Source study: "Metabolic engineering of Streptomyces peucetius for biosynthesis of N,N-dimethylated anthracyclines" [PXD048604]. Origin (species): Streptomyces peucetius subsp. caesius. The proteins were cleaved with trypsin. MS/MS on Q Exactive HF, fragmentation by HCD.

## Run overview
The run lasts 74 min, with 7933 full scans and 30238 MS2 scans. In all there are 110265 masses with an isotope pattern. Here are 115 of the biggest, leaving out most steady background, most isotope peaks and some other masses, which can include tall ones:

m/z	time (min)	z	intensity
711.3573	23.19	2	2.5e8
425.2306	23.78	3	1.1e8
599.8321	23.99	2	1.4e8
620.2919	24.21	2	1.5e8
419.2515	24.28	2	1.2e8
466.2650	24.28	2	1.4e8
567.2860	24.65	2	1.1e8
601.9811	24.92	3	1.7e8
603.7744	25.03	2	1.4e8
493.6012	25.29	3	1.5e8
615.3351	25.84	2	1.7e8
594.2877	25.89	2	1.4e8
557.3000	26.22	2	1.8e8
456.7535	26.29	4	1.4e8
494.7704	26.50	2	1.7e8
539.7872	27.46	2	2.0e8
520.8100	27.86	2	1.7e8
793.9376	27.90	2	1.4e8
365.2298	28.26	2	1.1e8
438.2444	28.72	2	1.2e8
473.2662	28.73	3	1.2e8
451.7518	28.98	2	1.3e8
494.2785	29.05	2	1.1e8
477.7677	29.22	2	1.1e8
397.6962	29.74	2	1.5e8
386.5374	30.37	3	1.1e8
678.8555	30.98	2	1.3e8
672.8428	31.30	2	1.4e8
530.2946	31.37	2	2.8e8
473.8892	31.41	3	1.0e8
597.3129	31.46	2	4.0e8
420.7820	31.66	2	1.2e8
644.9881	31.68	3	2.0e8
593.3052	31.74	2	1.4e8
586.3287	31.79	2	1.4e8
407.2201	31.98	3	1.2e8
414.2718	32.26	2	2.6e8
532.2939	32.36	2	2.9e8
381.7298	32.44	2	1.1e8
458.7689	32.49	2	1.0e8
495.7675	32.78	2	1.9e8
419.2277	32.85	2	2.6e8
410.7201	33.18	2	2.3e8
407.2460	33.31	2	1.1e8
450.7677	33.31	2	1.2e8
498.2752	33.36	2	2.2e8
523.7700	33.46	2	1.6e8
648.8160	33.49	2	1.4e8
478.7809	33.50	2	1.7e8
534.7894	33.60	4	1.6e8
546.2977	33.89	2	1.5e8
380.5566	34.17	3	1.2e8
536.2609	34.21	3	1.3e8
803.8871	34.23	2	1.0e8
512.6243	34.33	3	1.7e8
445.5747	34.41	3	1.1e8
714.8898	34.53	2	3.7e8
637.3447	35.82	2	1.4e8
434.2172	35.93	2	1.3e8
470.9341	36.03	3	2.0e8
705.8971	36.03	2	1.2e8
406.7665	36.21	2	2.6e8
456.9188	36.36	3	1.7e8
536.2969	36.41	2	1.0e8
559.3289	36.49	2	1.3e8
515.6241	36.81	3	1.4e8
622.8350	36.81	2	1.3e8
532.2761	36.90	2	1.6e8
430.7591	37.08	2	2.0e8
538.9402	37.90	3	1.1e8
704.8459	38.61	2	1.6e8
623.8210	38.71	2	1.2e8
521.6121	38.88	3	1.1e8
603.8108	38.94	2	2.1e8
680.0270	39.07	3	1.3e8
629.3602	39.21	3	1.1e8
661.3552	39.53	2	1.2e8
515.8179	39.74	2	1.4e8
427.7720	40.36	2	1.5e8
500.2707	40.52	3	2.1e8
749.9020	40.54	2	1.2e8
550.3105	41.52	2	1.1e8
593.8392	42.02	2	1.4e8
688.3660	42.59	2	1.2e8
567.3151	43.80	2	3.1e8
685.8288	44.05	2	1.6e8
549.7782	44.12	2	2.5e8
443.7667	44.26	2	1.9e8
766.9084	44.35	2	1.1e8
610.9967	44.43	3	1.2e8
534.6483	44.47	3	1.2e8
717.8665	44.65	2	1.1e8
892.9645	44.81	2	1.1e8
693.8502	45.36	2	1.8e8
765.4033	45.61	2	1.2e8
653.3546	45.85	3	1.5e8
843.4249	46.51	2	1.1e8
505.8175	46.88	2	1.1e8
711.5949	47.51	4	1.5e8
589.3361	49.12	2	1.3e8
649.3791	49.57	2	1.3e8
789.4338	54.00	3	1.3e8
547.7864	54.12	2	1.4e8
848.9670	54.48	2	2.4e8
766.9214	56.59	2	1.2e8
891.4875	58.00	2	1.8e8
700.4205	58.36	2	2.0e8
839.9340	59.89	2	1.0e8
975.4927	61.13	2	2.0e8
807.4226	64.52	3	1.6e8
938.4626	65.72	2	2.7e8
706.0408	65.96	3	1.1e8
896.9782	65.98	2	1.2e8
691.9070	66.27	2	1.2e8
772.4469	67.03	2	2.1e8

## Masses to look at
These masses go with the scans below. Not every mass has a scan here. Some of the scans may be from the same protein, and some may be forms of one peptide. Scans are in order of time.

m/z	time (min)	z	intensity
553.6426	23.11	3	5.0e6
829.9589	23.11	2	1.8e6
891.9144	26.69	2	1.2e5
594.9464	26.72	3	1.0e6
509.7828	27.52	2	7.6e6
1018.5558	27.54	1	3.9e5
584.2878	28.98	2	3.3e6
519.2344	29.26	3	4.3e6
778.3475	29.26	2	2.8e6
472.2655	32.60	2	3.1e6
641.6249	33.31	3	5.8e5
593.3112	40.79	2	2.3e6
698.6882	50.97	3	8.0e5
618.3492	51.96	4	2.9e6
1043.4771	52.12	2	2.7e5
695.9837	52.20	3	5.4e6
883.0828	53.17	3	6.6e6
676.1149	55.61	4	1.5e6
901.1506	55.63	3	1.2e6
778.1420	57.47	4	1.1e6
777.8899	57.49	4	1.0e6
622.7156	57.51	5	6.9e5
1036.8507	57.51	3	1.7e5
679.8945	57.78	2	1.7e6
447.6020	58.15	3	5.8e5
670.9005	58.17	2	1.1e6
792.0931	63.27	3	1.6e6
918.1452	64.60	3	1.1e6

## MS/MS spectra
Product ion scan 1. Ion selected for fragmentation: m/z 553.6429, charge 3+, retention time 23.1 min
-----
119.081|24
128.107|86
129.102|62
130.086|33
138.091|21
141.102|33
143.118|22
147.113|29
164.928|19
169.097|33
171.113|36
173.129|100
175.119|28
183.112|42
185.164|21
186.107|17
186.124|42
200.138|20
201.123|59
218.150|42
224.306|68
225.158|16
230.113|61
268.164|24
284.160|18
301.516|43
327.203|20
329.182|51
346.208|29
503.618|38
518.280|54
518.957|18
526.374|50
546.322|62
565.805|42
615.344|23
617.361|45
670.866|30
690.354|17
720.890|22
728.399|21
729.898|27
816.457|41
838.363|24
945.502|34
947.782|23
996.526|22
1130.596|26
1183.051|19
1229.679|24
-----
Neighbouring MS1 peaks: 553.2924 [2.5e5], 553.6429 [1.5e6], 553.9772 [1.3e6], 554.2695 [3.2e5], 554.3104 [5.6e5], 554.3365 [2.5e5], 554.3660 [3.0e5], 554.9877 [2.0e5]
Top hit: VTTQVK(+57.02)EAQATVQAK - fairly confident
Assignments: y1 +K at 147.11, y2 +A at 218.15, y3 +Q at 346.21, y5 +TV at 546.32, y6 +A at 617.36, y8 +AQ at 816.46, y9 +E at 945.50, y10++ +K(+57.02) at 565.81, y11 +V at 1229.68, y11++ at 615.34, y13++ +TQ at 729.90, b2 +VT at 201.12, y1-H2O at 129.10, y1-NH3 at 130.09, y2-H2O at 200.14, y3-NH3 at 329.18, y7-NH3 at 728.40, y12-NH3++ at 670.87, y13-H2O++ at 720.89, b2-H2O at 183.11, b3-H2O at 284.16, a2 at 173.13, int. TQ at 230.11

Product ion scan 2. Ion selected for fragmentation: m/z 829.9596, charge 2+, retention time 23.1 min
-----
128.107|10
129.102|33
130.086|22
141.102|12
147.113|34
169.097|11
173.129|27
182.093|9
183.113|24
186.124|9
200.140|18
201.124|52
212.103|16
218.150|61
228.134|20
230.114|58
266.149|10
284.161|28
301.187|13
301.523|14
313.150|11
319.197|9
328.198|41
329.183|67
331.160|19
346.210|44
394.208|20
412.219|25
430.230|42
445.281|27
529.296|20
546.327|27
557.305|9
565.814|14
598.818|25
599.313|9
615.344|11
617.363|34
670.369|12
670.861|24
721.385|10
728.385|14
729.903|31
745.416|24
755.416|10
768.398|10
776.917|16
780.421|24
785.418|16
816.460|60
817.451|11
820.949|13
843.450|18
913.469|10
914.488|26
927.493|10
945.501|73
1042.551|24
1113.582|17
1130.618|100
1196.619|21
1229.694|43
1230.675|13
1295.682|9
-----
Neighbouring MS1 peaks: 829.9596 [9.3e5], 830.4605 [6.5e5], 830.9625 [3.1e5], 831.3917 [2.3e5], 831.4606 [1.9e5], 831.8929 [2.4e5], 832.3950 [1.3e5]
Same neutral mass as scan 1, in a different charge state and at about the same time. Recurring here: that scan's y5, y6, y8, y9, y10++, y11, y11++ and y13++.
Top hit: VTTQVK(+57.02)EAQATVQAK - fairly confident
Assignments: y1 +K at 147.11, y2 +A at 218.15, y3 +Q at 346.21, y4 +V at 445.28, y5 +T at 546.33, y6 +A at 617.36, y7 +Q at 745.42, y8 +A at 816.46, y9 +E at 945.50, y10 +K(+57.02) at 1130.62, y10++ at 565.81, y11 +V at 1229.69, y11++ at 615.34, y13++ +TQ at 729.90, y14++ +T at 780.42, b2 +VT at 201.12, b4 +TQ at 430.23, b5 +V at 529.30, b7 +K(+57.02)E at 843.45, b8 +A at 914.49, b9 +Q at 1042.55, b10 +A at 1113.58, b10++ at 557.31, b13++ +TVQ at 721.39, y1-H2O at 129.10, y1-NH3 at 130.09, y2-H2O at 200.14, y3-H2O at 328.20, y3-NH3 at 329.18, y7-NH3 at 728.39, y9-H2O at 927.49, y12-H2O++ at 670.37, y12-NH3++ at 670.86, b2-H2O at 183.11, b3-H2O at 284.16, b4-H2O at 412.22, b11-H2O at 1196.62, b11-H2O++ at 598.82, b11-NH3++ at 599.31, b12-H2O at 1295.68, a2 at 173.13, precursor-H2O++ at 820.95, int. TQ-H2O at 212.10, int. QV at 228.13, int. TQ at 230.11, int. TTQ-H2O at 313.15, int. TTQ at 331.16

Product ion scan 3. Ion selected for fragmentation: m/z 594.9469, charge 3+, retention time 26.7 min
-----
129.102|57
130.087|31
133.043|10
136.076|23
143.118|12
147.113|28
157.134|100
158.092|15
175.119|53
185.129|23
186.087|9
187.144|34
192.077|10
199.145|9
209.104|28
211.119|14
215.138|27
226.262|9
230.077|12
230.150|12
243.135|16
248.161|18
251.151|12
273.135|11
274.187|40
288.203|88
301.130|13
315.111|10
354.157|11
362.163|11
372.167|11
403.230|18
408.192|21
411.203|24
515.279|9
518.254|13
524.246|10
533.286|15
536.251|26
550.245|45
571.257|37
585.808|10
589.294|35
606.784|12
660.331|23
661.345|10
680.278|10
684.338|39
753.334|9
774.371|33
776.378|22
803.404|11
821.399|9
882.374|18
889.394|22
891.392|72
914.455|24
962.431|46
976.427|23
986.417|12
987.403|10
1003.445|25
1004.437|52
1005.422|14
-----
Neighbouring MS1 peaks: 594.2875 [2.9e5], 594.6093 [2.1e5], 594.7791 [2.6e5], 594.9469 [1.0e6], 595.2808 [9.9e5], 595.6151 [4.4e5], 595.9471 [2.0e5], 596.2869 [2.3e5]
Top hit: ARGFTQDDAHIYC(+57.02)TK - confident
Protein: Threonine--tRNA ligase (thrS, A0ABY6I2I6)
Assignments: y1 +K at 147.11, y2 +T at 248.16, y3 +C(+57.02) at 408.19, y4 +Y at 571.26, y5 +I at 684.34, y6 +H at 821.40, y6++ at 411.20, b5 at 533.29, b6 +Q at 661.35, b7 +D at 776.38, b8 +D at 891.39, b9 +A at 962.43, b10++ +H at 550.25, b11++ +I at 606.78, y1-H2O at 129.10, y1-NH3 at 130.09, y2-H2O at 230.15, b2-NH3 at 211.12, b5-H2O at 515.28, imm C(cam) at 133.04, imm Y at 136.08

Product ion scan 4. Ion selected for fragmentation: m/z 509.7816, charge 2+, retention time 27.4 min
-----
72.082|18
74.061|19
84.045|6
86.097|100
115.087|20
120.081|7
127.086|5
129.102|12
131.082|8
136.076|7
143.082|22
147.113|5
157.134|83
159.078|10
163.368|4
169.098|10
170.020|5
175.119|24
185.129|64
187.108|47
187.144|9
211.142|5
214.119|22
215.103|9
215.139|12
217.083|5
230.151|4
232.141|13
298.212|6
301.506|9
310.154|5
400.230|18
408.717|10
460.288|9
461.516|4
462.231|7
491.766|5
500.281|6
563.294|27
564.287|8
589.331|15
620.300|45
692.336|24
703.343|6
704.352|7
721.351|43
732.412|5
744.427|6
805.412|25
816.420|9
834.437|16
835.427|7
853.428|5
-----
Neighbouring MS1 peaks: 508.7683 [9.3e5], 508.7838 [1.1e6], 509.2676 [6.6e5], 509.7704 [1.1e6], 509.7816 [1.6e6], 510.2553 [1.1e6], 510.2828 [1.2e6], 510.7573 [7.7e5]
Top hit: ALLTGTTEGR - confident
Assignments: y1 +R at 175.12, y2 +G at 232.14, y4 +TE at 462.23, y6 +GT at 620.30, y7 +T at 721.35, y8 +L at 834.44, b2 +AL at 185.13, b3 +L at 298.21, y7-H2O at 703.34, y8-H2O at 816.42, y8-H2O++ at 408.72, a2 at 157.13, int. TG-CO at 131.08, int. TG at 159.08, int. LT-CO at 187.14, int. LT at 215.14, imm T at 74.06, imm E-H2O at 84.05, imm L/I at 86.10
Probable co-eluting peptide: AAALEYPQR, 2+, precursor 509.77. Ions: b2 at 143.08, b3 at 214.12, y3 at 400.23, y4 at 563.29, y5 at 692.34

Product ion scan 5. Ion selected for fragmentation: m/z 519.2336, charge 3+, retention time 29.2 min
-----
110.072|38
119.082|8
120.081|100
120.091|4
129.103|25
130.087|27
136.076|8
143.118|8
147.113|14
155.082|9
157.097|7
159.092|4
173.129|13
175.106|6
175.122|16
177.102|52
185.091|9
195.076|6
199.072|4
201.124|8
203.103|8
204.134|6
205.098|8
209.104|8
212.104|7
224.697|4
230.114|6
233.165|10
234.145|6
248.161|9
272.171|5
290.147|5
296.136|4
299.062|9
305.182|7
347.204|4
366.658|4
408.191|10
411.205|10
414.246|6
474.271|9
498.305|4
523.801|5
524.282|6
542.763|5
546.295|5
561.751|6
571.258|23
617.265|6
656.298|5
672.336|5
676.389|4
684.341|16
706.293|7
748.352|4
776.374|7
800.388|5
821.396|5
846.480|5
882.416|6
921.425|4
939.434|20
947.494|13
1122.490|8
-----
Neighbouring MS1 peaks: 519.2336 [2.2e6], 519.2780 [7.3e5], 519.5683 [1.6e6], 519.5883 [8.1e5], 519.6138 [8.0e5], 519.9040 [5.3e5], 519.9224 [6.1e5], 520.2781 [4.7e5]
Compared with scan 3, the neutral mass is about 227.14 Da lighter. The peaks in common include scan 3's y1, y2, y3, y4, y5, y6 and y6++.
Top hit: GFTQDDAHIYC(+57.02)TK - confident
Protein: Threonine--tRNA ligase (thrS, A0ABY6I2I6)
Assignments: y1 +K at 147.11, y2 +T at 248.16, y3 +C(+57.02) at 408.19, y4 +Y at 571.26, y5 +I at 684.34, y6 +H at 821.40, y6++ at 411.21, y9 +DDA at 1122.49, y9++ at 561.75, b2 +GF at 205.10, y1-H2O at 129.10, y1-NH3 at 130.09, y10-NH3++ at 617.27, a2 at 177.10, int. AH at 209.10, int. TQ-H2O at 212.10, int. TQ at 230.11, imm H at 110.07, imm F at 120.08, imm Y at 136.08

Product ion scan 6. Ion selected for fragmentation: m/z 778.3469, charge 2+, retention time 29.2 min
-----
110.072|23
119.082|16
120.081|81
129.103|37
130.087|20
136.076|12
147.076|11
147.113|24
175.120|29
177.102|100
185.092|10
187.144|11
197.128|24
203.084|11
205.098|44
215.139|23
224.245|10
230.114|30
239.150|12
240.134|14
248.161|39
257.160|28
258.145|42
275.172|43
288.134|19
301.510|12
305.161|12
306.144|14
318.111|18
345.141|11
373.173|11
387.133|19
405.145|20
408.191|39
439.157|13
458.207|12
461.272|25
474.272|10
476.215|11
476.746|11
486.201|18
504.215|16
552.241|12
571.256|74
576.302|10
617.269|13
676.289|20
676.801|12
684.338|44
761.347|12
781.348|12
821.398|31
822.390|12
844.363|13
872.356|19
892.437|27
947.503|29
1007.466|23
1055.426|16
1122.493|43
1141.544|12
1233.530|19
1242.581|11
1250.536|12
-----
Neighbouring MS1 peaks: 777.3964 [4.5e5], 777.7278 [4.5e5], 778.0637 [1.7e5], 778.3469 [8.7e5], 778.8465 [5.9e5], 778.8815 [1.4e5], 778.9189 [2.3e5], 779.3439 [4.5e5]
The same neutral mass as scan 5, in a different charge state and at about the same time. Recurring here: scan 5's b2, y1, y2, y3, y4, y5, y6 and y9.
Top hit: GFTQDDAHIYC(+57.02)TK - confident
Protein: Threonine--tRNA ligase (thrS, A0ABY6I2I6)
Assignments: y1 +K at 147.11, y2 +T at 248.16, y3 +C(+57.02) at 408.19, y4 +Y at 571.26, y5 +I at 684.34, y6 +H at 821.40, y7 +A at 892.44, y8 +D at 1007.47, y9 +D at 1122.49, y10 +Q at 1250.54, b2 +GF at 205.10, b3 +T at 306.14, b8 at 872.36, y1-H2O at 129.10, y1-NH3 at 130.09, y10-NH3 at 1233.53, y10-NH3++ at 617.27, b3-H2O at 288.13, a2 at 177.10, a8 at 844.36, int. TQ at 230.11, int. TQD at 345.14, int. DDAH at 439.16, imm H at 110.07, imm F at 120.08, imm Y at 136.08

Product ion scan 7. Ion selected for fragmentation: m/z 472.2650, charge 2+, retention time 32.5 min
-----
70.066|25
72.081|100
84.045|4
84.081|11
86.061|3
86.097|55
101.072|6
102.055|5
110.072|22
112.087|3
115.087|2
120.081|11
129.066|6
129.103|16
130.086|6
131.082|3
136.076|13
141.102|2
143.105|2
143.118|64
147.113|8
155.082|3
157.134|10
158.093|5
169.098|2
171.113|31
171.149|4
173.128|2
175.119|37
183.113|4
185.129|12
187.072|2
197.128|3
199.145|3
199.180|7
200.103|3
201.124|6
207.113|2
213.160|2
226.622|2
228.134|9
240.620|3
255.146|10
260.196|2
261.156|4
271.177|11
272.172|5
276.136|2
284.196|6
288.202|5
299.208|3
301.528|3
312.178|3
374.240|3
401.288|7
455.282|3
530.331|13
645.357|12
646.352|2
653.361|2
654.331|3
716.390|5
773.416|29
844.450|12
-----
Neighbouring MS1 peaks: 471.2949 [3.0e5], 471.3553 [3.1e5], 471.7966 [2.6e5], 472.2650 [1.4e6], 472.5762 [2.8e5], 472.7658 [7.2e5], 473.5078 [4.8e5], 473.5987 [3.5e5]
Top hit: VAGADELIR - confident
Assignments: y1 +R at 175.12, y2 +I at 288.20, y3 +L at 401.29, y4 +E at 530.33, y5 +D at 645.36, y6 +A at 716.39, y7 +G at 773.42, y8 +A at 844.45, b2 +VA at 171.11, b3 +G at 228.13, y1-NH3 at 158.09, y2-NH3 at 271.18, a2 at 143.12, int. AG-CO at 101.07, int. AG at 129.07, int. AD at 187.07, int. AGA at 200.10, imm V at 72.08, imm E-H2O at 84.05, imm L/I at 86.10, imm E at 102.06, imm R-NH3 at 112.09

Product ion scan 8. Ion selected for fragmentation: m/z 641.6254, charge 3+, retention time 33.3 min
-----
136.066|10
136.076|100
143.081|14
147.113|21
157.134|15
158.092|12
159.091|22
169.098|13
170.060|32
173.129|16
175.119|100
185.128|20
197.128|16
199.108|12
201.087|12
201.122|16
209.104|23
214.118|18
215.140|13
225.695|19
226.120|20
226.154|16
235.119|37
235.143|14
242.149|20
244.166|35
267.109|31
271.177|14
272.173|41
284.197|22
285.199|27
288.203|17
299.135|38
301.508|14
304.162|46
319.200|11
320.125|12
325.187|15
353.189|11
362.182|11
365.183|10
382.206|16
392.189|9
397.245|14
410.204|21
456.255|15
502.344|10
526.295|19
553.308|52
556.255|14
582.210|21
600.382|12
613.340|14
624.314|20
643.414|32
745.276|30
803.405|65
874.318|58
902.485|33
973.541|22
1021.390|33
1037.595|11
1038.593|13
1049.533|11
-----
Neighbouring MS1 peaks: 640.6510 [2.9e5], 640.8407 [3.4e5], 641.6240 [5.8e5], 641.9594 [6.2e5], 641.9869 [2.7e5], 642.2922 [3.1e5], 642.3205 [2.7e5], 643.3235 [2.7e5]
Top hit: HEEEGYEFVYSPHATK - confident
Protein: Threonine--tRNA ligase (thrS, A0ABY6I2I6)
Assignments: y1 +K at 147.11, y3 +AT at 319.20, y4 +H at 456.26, y5 +P at 553.31, y7 +YS at 803.41, y8 +V at 902.49, y9 +F at 1049.53, b2 +HE at 267.11, b5 +EEG at 582.21, b6 +Y at 745.28, b7 +E at 874.32, b8 +F at 1021.39, imm Y at 136.08

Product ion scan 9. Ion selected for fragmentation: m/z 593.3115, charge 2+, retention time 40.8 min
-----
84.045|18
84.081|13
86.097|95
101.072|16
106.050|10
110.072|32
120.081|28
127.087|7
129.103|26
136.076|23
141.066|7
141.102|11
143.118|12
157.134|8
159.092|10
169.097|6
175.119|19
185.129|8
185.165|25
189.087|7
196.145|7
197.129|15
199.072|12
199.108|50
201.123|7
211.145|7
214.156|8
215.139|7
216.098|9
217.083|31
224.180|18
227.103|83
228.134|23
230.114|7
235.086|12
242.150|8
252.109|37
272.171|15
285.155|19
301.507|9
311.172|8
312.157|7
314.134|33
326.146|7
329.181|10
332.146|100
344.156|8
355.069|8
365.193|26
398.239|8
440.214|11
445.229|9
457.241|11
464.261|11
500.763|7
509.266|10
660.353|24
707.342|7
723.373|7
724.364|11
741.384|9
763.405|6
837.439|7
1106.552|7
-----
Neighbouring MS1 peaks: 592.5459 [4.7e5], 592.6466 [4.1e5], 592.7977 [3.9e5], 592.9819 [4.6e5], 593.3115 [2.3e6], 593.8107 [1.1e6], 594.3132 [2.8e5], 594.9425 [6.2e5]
Top hit: INTQLGNLPES - confident
Assignments: y1 +S at 106.05, y3 +PE at 332.15, y4 +L at 445.23, b2 +IN at 228.13, b3 +T at 329.18, b4 +Q at 457.24, b7 +LGN at 741.38, y2-H2O at 217.08, y3-H2O at 314.13, b3-H2O at 311.17, b3-NH3 at 312.16, b4-NH3 at 440.21, b7-H2O at 723.37, b7-NH3 at 724.36, b8-NH3 at 837.44, int. LGN at 285.16, int. NTQ-H2O at 326.15, int. NTQ at 344.16, int. LGNL at 398.24, imm E-H2O at 84.05, imm L/I at 86.10, imm Q at 101.07

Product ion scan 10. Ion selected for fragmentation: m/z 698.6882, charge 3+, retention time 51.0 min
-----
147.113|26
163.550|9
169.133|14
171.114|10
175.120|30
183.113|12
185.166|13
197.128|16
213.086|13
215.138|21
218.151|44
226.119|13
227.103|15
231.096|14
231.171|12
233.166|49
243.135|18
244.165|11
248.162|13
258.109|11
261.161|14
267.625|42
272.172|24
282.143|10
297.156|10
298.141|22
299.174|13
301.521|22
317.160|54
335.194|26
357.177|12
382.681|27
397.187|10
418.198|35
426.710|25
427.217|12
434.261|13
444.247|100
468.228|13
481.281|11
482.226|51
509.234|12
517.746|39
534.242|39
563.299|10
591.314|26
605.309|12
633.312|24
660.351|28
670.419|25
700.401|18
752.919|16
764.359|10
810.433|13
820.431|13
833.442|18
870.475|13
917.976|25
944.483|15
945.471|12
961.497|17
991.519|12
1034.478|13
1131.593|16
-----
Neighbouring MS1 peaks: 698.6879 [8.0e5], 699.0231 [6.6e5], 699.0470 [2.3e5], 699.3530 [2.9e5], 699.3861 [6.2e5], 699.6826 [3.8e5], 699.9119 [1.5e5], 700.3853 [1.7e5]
Top hit: HSTAHVMAQAVQELFPEAK - confident
Protein: Threonine--tRNA ligase (thrS, A0ABY6I2I6)
Assignments: y1 +K at 147.11, y2 +A at 218.15, y4 +PE at 444.25, y5 +F at 591.31, y7 +EL at 833.44, y8 +Q at 961.50, y10 +AV at 1131.59, b4 at 397.19, b5 +H at 534.24, b5++ at 267.63, b6 +V at 633.31, b6++ at 317.16, b7 +M at 764.36, b7++ at 382.68, b8++ +A at 418.20, b9++ +Q at 482.23, b10 +A at 1034.48, b10++ at 517.75, y4-NH3 at 427.22, y8-NH3 at 944.48, b10-NH3++ at 509.23, int. AV at 171.11, int. EL-CO at 215.14, int. PE at 227.10, int. LF-CO at 233.17, int. EL at 243.14, int. QE at 258.11, int. LF at 261.16, int. PEA at 298.14, int. QAV at 299.17, int. VQE at 357.18

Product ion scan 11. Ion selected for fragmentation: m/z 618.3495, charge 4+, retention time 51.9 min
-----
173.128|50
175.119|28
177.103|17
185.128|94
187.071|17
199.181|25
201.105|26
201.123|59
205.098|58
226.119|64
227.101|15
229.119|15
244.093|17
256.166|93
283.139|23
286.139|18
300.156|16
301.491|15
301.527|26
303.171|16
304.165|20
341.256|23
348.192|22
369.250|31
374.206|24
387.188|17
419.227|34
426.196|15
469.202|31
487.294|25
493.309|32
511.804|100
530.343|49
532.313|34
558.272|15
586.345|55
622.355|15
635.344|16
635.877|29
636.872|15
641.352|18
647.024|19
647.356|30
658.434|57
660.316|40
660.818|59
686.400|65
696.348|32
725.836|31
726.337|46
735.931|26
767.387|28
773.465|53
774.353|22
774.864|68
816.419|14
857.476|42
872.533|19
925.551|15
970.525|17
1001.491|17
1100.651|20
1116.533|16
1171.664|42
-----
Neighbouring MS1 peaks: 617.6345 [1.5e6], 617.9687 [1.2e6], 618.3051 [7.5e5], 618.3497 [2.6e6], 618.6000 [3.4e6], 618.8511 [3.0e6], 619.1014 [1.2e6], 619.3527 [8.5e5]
Top hit: LAALYPQGGEVTVADLVGK(+58.01)GAVRK - leaning
Assignments: y5 at 530.34, y7 +GK(+58.01) at 773.47, y8 +V at 872.53, y9++ +L at 493.31, y10 +D at 1100.65, y11 +A at 1171.66, y11++ at 586.35, y12++ +V at 635.88, y13++ +T at 686.40, y14++ +V at 735.93, y17++ +GGE at 857.48, y19+++ +PQ at 647.02, b2 +LA at 185.13, b3 +A at 256.17, b4 +L at 369.25, b5 +Y at 532.31, a4 at 341.26, int. GGE at 244.09, int. PQG at 283.14, int. GEV at 286.14, int. ADL at 300.16, int. ALY at 348.19, int. LYP at 374.21, int. GEVT at 387.19, int. AALY at 419.23, int. PQGGE at 469.20, y19+++ 13C at 647.36

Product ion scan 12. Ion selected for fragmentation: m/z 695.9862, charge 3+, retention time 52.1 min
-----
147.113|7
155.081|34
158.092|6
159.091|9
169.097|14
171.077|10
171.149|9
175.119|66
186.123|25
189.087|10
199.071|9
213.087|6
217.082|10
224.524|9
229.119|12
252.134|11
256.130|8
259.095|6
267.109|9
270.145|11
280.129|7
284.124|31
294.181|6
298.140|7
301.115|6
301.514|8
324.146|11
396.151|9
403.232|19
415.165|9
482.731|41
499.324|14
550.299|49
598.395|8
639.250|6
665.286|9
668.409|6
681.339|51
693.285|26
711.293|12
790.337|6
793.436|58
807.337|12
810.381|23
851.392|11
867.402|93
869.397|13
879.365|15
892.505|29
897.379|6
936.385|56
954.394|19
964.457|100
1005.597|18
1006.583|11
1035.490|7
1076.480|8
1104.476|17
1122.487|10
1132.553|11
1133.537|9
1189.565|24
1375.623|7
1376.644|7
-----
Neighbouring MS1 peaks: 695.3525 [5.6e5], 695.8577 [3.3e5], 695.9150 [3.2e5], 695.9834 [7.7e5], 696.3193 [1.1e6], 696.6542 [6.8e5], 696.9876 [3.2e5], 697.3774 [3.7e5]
Top hit: ESVEEHWGPAPGEMFLDR - confident
Assignments: y1 +R at 175.12, y3 +LD at 403.23, y4 +F at 550.30, y5 +M at 681.34, y6 +E at 810.38, y7 +G at 867.40, y8 +P at 964.46, y8++ at 482.73, y9 +A at 1035.49, y10 +P at 1132.55, y11 +G at 1189.57, b2 +ES at 217.08, b6 at 711.29, b7 +W at 897.38, b8 +G at 954.39, b10 +PA at 1122.49, y1-NH3 at 158.09, b2-H2O at 199.07, b3-H2O at 298.14, b6-H2O at 693.29, b7-H2O at 879.37, b8-H2O at 936.39, b10-H2O at 1104.48, a2 at 189.09, int. GP at 155.08, int. PA at 169.10, int. VE at 229.12, int. EH at 267.11, int. PGE at 284.12, int. HW at 324.15, int. EEH at 396.15, int. PGEM at 415.17, imm W at 159.09

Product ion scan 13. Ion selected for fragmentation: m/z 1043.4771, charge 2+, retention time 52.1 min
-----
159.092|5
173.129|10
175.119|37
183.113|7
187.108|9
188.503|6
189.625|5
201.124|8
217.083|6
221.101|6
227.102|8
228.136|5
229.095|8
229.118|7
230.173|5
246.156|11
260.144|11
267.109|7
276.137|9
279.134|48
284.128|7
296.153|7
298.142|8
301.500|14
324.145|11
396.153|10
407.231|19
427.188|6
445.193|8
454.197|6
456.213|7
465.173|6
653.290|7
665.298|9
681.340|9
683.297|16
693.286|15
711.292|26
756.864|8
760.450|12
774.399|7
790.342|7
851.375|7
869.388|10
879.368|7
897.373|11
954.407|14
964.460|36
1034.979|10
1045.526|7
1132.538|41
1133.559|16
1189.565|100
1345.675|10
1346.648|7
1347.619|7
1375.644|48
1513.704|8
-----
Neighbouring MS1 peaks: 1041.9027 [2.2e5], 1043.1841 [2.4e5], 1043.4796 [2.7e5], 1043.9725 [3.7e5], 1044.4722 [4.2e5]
The same neutral mass as scan 12, in a different charge state and at about the same time. Recurring here: scan 12's b6, b7, b8, y1, y5, y8, y10 and y11.
Top hit: ESVEEHWGPAPGEMFLDR - confident
Assignments: y1 +R at 175.12, y5 at 681.34, y8 +PGE at 964.46, y10 +PA at 1132.54, y11 +G at 1189.57, y12 +W at 1375.64, y13++ +H at 756.86, b2 +ES at 217.08, b4 +VE at 445.19, b6 +EH at 711.29, b7 +W at 897.37, b8 +G at 954.41, b3-H2O at 298.14, b4-H2O at 427.19, b6-H2O at 693.29, b7-H2O at 879.37, a6 at 683.30, int. SV at 187.11, int. VE-CO at 201.12, int. VE at 229.12, int. EH at 267.11, int. HW-CO at 296.15, int. HW at 324.15, int. EEH at 396.15, imm W at 159.09

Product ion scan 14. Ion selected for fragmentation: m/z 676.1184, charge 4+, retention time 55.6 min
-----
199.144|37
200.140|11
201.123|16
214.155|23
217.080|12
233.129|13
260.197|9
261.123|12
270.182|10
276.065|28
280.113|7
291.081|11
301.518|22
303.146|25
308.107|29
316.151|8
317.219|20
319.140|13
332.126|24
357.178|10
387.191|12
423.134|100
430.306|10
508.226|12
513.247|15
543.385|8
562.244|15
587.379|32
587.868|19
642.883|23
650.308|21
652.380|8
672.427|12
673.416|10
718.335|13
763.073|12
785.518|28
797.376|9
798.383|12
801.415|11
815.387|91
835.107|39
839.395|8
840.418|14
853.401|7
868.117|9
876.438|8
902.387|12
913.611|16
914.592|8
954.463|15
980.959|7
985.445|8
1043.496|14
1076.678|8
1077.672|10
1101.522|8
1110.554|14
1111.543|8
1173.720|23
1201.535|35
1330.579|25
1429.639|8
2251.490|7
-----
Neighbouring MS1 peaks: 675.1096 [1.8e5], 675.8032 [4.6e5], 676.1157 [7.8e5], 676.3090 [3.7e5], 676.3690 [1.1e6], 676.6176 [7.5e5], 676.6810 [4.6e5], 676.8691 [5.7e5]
Top hit: VVTDEAAREELADEPYKLELIGLK - tentative or VVTDEAAREELADEPYKLELIGIK - tentative
These differ only by I and L, which have the same mass.
Protein: Threonine--tRNA ligase (thrS, A0ABY6I2I6)
Assignments (top candidate): y2 +LK at 260.20, y3 +G at 317.22, y4 +I at 430.31, y5 +L at 543.39, y6 +E at 672.43, y7 +L at 785.52, y8 +K at 913.61, y9 +Y at 1076.68, y10 +P at 1173.72, y20+++ at 763.07, y21+++ +D at 801.42, y22+++ +T at 835.11, y23+++ +V at 868.12, b2 +VV at 199.14, y11-H2O++ at 642.88, b9-NH3 at 954.46, int. VTD at 316.15

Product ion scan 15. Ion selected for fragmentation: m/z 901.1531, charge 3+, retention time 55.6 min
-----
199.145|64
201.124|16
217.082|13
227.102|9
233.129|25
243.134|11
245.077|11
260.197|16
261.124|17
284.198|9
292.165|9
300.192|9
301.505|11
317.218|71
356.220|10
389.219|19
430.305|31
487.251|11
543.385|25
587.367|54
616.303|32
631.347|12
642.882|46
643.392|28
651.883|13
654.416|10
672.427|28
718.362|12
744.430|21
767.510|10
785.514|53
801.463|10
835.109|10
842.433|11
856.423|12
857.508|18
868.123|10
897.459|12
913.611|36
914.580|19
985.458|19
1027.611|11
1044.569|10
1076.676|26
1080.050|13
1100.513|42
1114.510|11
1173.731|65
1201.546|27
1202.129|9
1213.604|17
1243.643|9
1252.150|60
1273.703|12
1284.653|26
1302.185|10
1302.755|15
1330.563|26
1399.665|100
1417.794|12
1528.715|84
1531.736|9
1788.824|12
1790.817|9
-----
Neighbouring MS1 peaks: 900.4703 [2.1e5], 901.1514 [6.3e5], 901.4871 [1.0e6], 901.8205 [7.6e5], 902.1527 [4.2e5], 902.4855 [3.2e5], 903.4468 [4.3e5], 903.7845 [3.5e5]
Top hit: VVTDEAAREELADEPYKLELIGLK - tentative or VVTDEAAREELADEPYKLELIGIK - tentative
These differ only by I and L, which have the same mass.
Protein: Threonine--tRNA ligase (thrS, A0ABY6I2I6)
Assignments (top candidate): y2 +LK at 260.20, y3 +G at 317.22, y4 +I at 430.31, y5 +L at 543.39, y6 +E at 672.43, y7 +L at 785.51, y8 +K at 913.61, y9 +Y at 1076.68, y10 +P at 1173.73, y10++ at 587.37, y11 +E at 1302.76, y11++ at 651.88, y12 +D at 1417.79, y14++ +LA at 801.46, y22++ at 1252.15, y22+++ at 835.11, y23+++ +V at 868.12, b2 +VV at 199.15, b3 +T at 300.19, b8 at 842.43, b10 +EE at 1100.51, b11 +L at 1213.60, b12 +A at 1284.65, b13 +D at 1399.67, b14 +E at 1528.72, b16 +PY at 1788.82, b19++ +KLE at 1080.05, y6-H2O at 654.42, y7-H2O at 767.51, y11-H2O++ at 642.88, y22-NH3++ at 1243.64, int. VT at 201.12, int. TD at 217.08, int. EP at 227.10, int. PY-CO at 233.13, int. EL at 243.13, int. DE at 245.08, int. PY at 261.12, int. LIG at 284.20, int. YK at 292.17, int. LEL at 356.22, int. PYK at 389.22, int. PYKLE at 631.35, int. PYKLEL at 744.43

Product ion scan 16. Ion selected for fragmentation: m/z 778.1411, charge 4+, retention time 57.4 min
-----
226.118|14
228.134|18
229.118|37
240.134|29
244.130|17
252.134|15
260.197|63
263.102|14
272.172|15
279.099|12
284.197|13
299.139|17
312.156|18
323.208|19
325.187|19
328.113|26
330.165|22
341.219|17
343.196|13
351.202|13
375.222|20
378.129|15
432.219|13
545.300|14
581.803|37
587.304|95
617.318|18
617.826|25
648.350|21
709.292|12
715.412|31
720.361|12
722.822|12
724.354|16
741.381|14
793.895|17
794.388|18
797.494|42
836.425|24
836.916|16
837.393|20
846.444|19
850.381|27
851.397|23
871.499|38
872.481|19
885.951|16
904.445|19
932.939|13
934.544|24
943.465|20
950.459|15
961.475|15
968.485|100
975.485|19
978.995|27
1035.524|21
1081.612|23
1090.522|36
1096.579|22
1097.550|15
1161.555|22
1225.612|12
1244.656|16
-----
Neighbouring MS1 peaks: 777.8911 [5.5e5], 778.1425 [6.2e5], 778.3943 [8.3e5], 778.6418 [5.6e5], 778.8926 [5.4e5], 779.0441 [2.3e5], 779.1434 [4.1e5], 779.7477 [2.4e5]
Top hit: LGIGPPVKDGFYYDFDVEKPFHPDDLK isolated at M+1 - confident
Protein: Threonine--tRNA ligase (thrS, A0ABY6I2I6)
Assignments: y2 +LK at 260.20, y3 +D at 375.22, y5 +PD at 587.30, y6 +H at 724.35, y8 +PF at 968.49, y9 +K at 1096.58, y10 +E at 1225.61, y12++ +DV at 720.36, y13++ +F at 793.90, y14++ +D at 851.40, y15++ +Y at 932.94, b3 +LGI at 284.20, b4 +G at 341.22, b10 at 934.54, b11 +F at 1081.61, b12 +Y at 1244.66, b25+++ at 950.46, b4-H2O at 323.21, int. GIG at 228.13, int. GPP at 252.13, int. GIGP at 325.19, int. PDD at 328.11, int. VKD at 343.20, int. GPPV at 351.20, int. DFD at 378.13, int. PFHPDD at 709.29

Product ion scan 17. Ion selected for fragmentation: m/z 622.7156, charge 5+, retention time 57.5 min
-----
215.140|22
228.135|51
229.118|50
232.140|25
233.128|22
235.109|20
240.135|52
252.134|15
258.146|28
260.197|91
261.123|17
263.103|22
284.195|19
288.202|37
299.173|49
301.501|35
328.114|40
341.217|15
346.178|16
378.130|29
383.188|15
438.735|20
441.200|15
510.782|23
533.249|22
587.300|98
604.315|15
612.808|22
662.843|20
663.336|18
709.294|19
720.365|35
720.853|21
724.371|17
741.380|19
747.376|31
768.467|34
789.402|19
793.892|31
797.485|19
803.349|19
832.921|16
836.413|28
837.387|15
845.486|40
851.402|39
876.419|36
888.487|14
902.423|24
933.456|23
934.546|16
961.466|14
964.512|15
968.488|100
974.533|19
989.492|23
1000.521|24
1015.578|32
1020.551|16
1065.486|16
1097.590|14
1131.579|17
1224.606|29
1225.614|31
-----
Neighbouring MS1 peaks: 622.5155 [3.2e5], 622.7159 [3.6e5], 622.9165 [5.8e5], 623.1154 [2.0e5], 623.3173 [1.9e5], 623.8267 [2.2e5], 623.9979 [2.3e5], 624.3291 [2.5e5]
Top hit: LGIGPPVKDGFYYDFDVEKPFHPDDLK isolated at M+1 - fairly confident
Protein: Threonine--tRNA ligase (thrS, A0ABY6I2I6)
Assignments: y2 +LK at 260.20, y5 +PDD at 587.30, y6 +H at 724.37, y8 +PF at 968.49, y10 +EK at 1225.61, y11++ +V at 662.84, y12++ +D at 720.37, y13++ +F at 793.89, y14++ +D at 851.40, b3 +LGI at 284.20, b4 +G at 341.22, b10 at 934.55, y10-H2O++ at 604.32, b17-H2O++ at 933.46, int. GIG at 228.14, int. GPP at 252.13, int. PDD at 328.11, int. DFD at 378.13, int. PFHPDD at 709.29

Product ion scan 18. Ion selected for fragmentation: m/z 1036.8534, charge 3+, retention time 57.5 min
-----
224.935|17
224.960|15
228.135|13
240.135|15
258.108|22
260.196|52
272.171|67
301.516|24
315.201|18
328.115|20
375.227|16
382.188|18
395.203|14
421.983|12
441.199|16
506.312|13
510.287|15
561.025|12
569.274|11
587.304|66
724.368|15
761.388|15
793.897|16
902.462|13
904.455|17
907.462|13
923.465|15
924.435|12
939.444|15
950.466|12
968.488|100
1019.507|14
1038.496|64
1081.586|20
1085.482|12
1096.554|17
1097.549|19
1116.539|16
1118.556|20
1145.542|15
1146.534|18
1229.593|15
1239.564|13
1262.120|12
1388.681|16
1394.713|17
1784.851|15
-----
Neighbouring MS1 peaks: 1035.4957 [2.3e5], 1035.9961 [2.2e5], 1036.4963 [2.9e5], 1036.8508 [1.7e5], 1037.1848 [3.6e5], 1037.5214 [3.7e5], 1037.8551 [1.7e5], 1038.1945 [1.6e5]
Top hit: LGIGPPVKDGFYYDFDVEKPFHPDDLK - fairly confident
Protein: Threonine--tRNA ligase (thrS, A0ABY6I2I6)
Assignments: y2 +LK at 260.20, y3 +D at 375.23, y5 +PD at 587.30, y6 +H at 724.37, y8 +PF at 968.49, y13++ at 793.90, y18++ at 1116.54, b11 at 1081.59, b16 at 1784.85, y8-H2O at 950.47, y15-NH3++ at 924.44, int. GIG at 228.14, int. PDD at 328.12, int. PFH at 382.19, int. PDDL at 441.20, int. KPFH at 510.29

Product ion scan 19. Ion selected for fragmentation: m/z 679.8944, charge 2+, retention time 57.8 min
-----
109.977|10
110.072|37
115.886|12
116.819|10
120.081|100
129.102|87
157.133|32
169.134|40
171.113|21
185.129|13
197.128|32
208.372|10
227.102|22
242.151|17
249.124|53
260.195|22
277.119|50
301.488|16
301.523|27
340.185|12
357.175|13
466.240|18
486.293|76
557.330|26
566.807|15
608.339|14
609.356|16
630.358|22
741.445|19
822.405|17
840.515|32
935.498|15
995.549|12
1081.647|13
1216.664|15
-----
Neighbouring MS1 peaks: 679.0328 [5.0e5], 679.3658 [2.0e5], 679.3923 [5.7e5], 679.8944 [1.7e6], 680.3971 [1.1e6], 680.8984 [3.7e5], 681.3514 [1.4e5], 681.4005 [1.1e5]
Top hit: FEAGIVALAPELK isolated at M+1 - confident
Protein: Argininosuccinate synthase (argG, A0ABY6I5K6)
Assignments: y2 +LK at 260.20, y4 +PE at 486.29, y5 +A at 557.33, y7 +AL at 741.45, y8 +V at 840.52, y11 +AGI at 1081.65, b2 +FE at 277.12, y1-H2O at 129.10, a2 at 249.12, int. AL-CO at 157.13, int. GI at 171.11, int. AL at 185.13, int. PE at 227.10, int. AGI at 242.15, int. PEL at 340.19, imm F at 120.08

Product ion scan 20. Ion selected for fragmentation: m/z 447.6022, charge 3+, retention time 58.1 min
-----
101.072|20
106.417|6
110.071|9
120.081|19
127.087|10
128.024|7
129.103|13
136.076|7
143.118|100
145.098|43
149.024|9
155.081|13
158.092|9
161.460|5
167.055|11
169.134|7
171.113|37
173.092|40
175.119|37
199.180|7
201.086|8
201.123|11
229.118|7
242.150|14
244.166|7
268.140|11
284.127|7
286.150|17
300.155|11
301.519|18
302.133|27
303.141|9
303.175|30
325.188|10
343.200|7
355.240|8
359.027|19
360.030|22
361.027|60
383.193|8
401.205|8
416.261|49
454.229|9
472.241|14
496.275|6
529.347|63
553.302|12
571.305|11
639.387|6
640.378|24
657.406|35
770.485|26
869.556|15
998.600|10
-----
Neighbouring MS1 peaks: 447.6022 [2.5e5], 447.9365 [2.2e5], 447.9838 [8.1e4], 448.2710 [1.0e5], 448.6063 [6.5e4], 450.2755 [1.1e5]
Top hit: AVTAEVLQLIQR - confident
Assignments: y1 +R at 175.12, y2 +Q at 303.18, y3 +I at 416.26, y4 +L at 529.35, y5 +Q at 657.41, y6 +L at 770.49, y7 +V at 869.56, y8 +E at 998.60, b2 +AV at 171.11, b4 +TA at 343.20, b5 +E at 472.24, b6 +V at 571.31, y1-NH3 at 158.09, y2-NH3 at 286.15, y5-NH3 at 640.38, b4-H2O at 325.19, b5-H2O at 454.23, b6-H2O at 553.30, a2 at 143.12, a3 at 244.17, int. TA-CO at 145.10, int. TA-H2O at 155.08, int. TA at 173.09, int. AE at 201.09, int. VT at 201.12, int. EV at 229.12, int. LQ at 242.15, int. TAE-H2O at 284.13, int. AEV at 300.16, int. TAE at 302.13, int. VTAE at 401.21, imm Q at 101.07

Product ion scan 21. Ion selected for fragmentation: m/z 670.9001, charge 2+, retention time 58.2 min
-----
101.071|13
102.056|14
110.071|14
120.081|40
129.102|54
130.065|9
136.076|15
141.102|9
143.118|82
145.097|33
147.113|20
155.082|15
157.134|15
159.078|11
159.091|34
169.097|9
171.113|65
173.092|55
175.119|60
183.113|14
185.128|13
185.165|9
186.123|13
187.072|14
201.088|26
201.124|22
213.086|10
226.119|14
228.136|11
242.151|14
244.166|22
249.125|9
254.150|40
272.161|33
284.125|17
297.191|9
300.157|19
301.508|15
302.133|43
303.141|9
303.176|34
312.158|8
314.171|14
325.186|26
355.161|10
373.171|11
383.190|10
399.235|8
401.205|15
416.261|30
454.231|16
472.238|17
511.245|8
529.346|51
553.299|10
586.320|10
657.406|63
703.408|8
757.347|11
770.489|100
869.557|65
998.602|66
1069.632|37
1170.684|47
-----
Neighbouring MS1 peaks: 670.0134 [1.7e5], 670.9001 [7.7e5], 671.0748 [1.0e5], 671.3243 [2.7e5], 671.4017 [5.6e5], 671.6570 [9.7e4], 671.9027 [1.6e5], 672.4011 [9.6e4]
The same neutral mass as scan 20, at another charge and at about the same time. Shared peaks include scan 20's y1, y2, y3, y4, y5, y6, y7 and y8.
Top hit: AVTAEVLQLIQR - confident
Assignments: y1 +R at 175.12, y2 +Q at 303.18, y3 +I at 416.26, y4 +L at 529.35, y5 +Q at 657.41, y6 +L at 770.49, y7 +V at 869.56, y8 +E at 998.60, y9 +A at 1069.63, y10 +T at 1170.68, b2 +AV at 171.11, b3 +T at 272.16, b5 +AE at 472.24, y3-NH3 at 399.24, b3-H2O at 254.15, b4-H2O at 325.19, b5-H2O at 454.23, b6-H2O at 553.30, a2 at 143.12, a3 at 244.17, int. TA-CO at 145.10, int. TA-H2O at 155.08, int. TA at 173.09, int. VT-H2O at 183.11, int. AE at 201.09, int. VT at 201.12, int. LQ at 242.15, int. TAE-H2O at 284.13, int. AEV at 300.16, int. TAE at 302.13, int. VTAE at 401.21, imm Q at 101.07, imm E at 102.06

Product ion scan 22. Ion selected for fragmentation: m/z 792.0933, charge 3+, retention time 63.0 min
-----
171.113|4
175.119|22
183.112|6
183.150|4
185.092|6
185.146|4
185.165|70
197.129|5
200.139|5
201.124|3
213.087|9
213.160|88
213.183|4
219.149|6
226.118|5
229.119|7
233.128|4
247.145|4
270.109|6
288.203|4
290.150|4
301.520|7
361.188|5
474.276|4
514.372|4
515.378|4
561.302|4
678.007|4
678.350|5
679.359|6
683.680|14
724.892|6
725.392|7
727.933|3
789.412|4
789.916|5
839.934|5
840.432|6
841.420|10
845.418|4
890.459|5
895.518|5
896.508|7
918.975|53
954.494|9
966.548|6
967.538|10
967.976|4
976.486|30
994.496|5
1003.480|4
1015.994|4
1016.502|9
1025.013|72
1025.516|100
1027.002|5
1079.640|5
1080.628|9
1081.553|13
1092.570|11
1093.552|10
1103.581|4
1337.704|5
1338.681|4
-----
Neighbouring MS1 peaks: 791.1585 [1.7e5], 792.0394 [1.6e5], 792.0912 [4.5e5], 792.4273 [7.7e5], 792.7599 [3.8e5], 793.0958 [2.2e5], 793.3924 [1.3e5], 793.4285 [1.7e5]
Top hit: VLLPDGTTETVRPYTAWWLR - confident
Assignments: y1 +R at 175.12, y2 +L at 288.20, y3 +W at 474.28, y8 at 1092.57, y11++ +TVR at 724.89, y12++ +E at 789.41, y13++ +T at 839.93, y14++ +T at 890.46, y15++ +G at 918.98, y16++ +D at 976.49, y17++ +P at 1025.01, y17+++ at 683.68, y18++ +L at 1081.55, b2 +VL at 213.16, y16-NH3++ at 967.98, y17-H2O++ at 1015.99, y17-NH3++ at 1016.50, a2 at 185.17, int. TV-H2O at 183.11, int. PD-CO at 185.09, int. TV at 201.12, int. PD at 213.09, int. PDG at 270.11, y11++ 13C at 725.39, y12++ 13C at 789.92, y13++ 13C at 840.43, y17++ 13C at 1025.52

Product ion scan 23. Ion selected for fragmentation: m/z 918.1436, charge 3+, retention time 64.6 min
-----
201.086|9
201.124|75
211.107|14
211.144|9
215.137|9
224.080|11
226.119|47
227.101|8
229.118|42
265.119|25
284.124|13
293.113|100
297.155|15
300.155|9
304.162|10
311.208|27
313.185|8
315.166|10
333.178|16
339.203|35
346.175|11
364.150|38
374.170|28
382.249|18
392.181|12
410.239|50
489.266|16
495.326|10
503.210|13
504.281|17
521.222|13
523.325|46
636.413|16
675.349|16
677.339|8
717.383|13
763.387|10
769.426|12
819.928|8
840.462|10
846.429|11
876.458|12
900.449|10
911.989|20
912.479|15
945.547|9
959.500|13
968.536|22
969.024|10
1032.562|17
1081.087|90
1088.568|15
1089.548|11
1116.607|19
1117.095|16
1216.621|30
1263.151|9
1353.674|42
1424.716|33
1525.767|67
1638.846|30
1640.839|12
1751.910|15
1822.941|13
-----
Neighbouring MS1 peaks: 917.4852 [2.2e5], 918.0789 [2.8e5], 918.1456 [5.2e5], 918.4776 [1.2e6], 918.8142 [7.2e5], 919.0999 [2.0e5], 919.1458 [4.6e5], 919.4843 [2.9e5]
Top hit: EVYEAPGAIALITAHQELENVTVER - confident
Protein: Argininosuccinate synthase (argG, A0ABY6I5K6)
Assignments: y2 +ER at 304.16, y4 +TV at 504.28, y6 +NV at 717.38, y7 +E at 846.43, y8 +L at 959.50, y9 +E at 1088.57, y10 +Q at 1216.62, y11 +H at 1353.67, y11++ at 677.34, y12 +A at 1424.72, y13 +T at 1525.77, y13++ at 763.39, y14 +I at 1638.85, y14++ at 819.93, y15 +L at 1751.91, y15++ at 876.46, y16 +A at 1822.94, y16++ at 911.99, y17++ +I at 968.54, y19++ +GA at 1032.56, y20++ +P at 1081.09, y21++ +A at 1116.61, b2 +EV at 229.12, b3 +Y at 392.18, b4 +E at 521.22, b2-H2O at 211.11, b3-H2O at 374.17, b4-H2O at 503.21, a2 at 201.12, precursor-NH3+++ at 912.48, int. EA at 201.09, int. IT at 215.14, int. APG at 226.12, int. YE-CO at 265.12, int. YE at 293.11, int. APGA at 297.16, int. GAIA at 313.19, int. NVT at 315.17, int. PGAI at 339.20, int. YEA at 364.15, int. PGAIA at 410.24, int. PGAIAL at 523.33

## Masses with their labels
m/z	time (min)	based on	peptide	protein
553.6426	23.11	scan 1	VTTQVK(+57.02)EAQATVQAK	-
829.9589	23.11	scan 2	VTTQVK(+57.02)EAQATVQAK	-
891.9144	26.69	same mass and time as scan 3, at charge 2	ARGFTQDDAHIYC(+57.02)TK	thrS
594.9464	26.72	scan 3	ARGFTQDDAHIYC(+57.02)TK	thrS
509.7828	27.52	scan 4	ALLTGTTEGR	-
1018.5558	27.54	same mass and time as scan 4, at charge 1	ALLTGTTEGR	-
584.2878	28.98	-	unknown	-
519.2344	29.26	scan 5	GFTQDDAHIYC(+57.02)TK	thrS
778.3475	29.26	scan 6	GFTQDDAHIYC(+57.02)TK	thrS
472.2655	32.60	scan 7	VAGADELIR	-
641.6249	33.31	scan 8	HEEEGYEFVYSPHATK	thrS
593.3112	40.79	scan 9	INTQLGNLPES	-
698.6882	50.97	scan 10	HSTAHVMAQAVQELFPEAK	thrS
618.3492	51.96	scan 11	LAALYPQGGEVTVADLVGK(+58.01)GAVRK (uncertain)	-
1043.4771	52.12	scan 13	ESVEEHWGPAPGEMFLDR	-
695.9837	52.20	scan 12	ESVEEHWGPAPGEMFLDR	-
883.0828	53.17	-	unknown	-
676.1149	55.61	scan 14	VVTDEAAREELADEPYKLELIGLK (I or L uncertain)	thrS
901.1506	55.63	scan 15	VVTDEAAREELADEPYKLELIGLK (I or L uncertain)	thrS
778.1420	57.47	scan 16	LGIGPPVKDGFYYDFDVEKPFHPDDLK isolated at M+1	thrS
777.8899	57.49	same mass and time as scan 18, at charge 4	LGIGPPVKDGFYYDFDVEKPFHPDDLK	thrS
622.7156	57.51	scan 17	LGIGPPVKDGFYYDFDVEKPFHPDDLK isolated at M+1	thrS
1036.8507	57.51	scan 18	LGIGPPVKDGFYYDFDVEKPFHPDDLK	thrS
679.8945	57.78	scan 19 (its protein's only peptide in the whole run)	FEAGIVALAPELK isolated at M+1	argG (rests on one peptide)
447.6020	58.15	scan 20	AVTAEVLQLIQR	-
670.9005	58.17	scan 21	AVTAEVLQLIQR	-
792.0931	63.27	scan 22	VLLPDGTTETVRPYTAWWLR	-
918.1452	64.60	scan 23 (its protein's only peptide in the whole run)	EVYEAPGAIALITAHQELENVTVER	argG (rests on one peptide)

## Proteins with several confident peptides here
- Scans 3, 5, 6, 8, 10, 14, 15, 16, 17 and 18: 6 peptides of Threonine--tRNA ligase (thrS, A0ABY6I2I6). These scans cover residues 72-117, 137-160, 301-316 and 394-408 of its 657 residues.
- Scans 19 and 23: 2 peptides of Argininosuccinate synthase (argG, A0ABY6I5K6). These scans cover residues 128-140 and 269-293 of its 398 residues.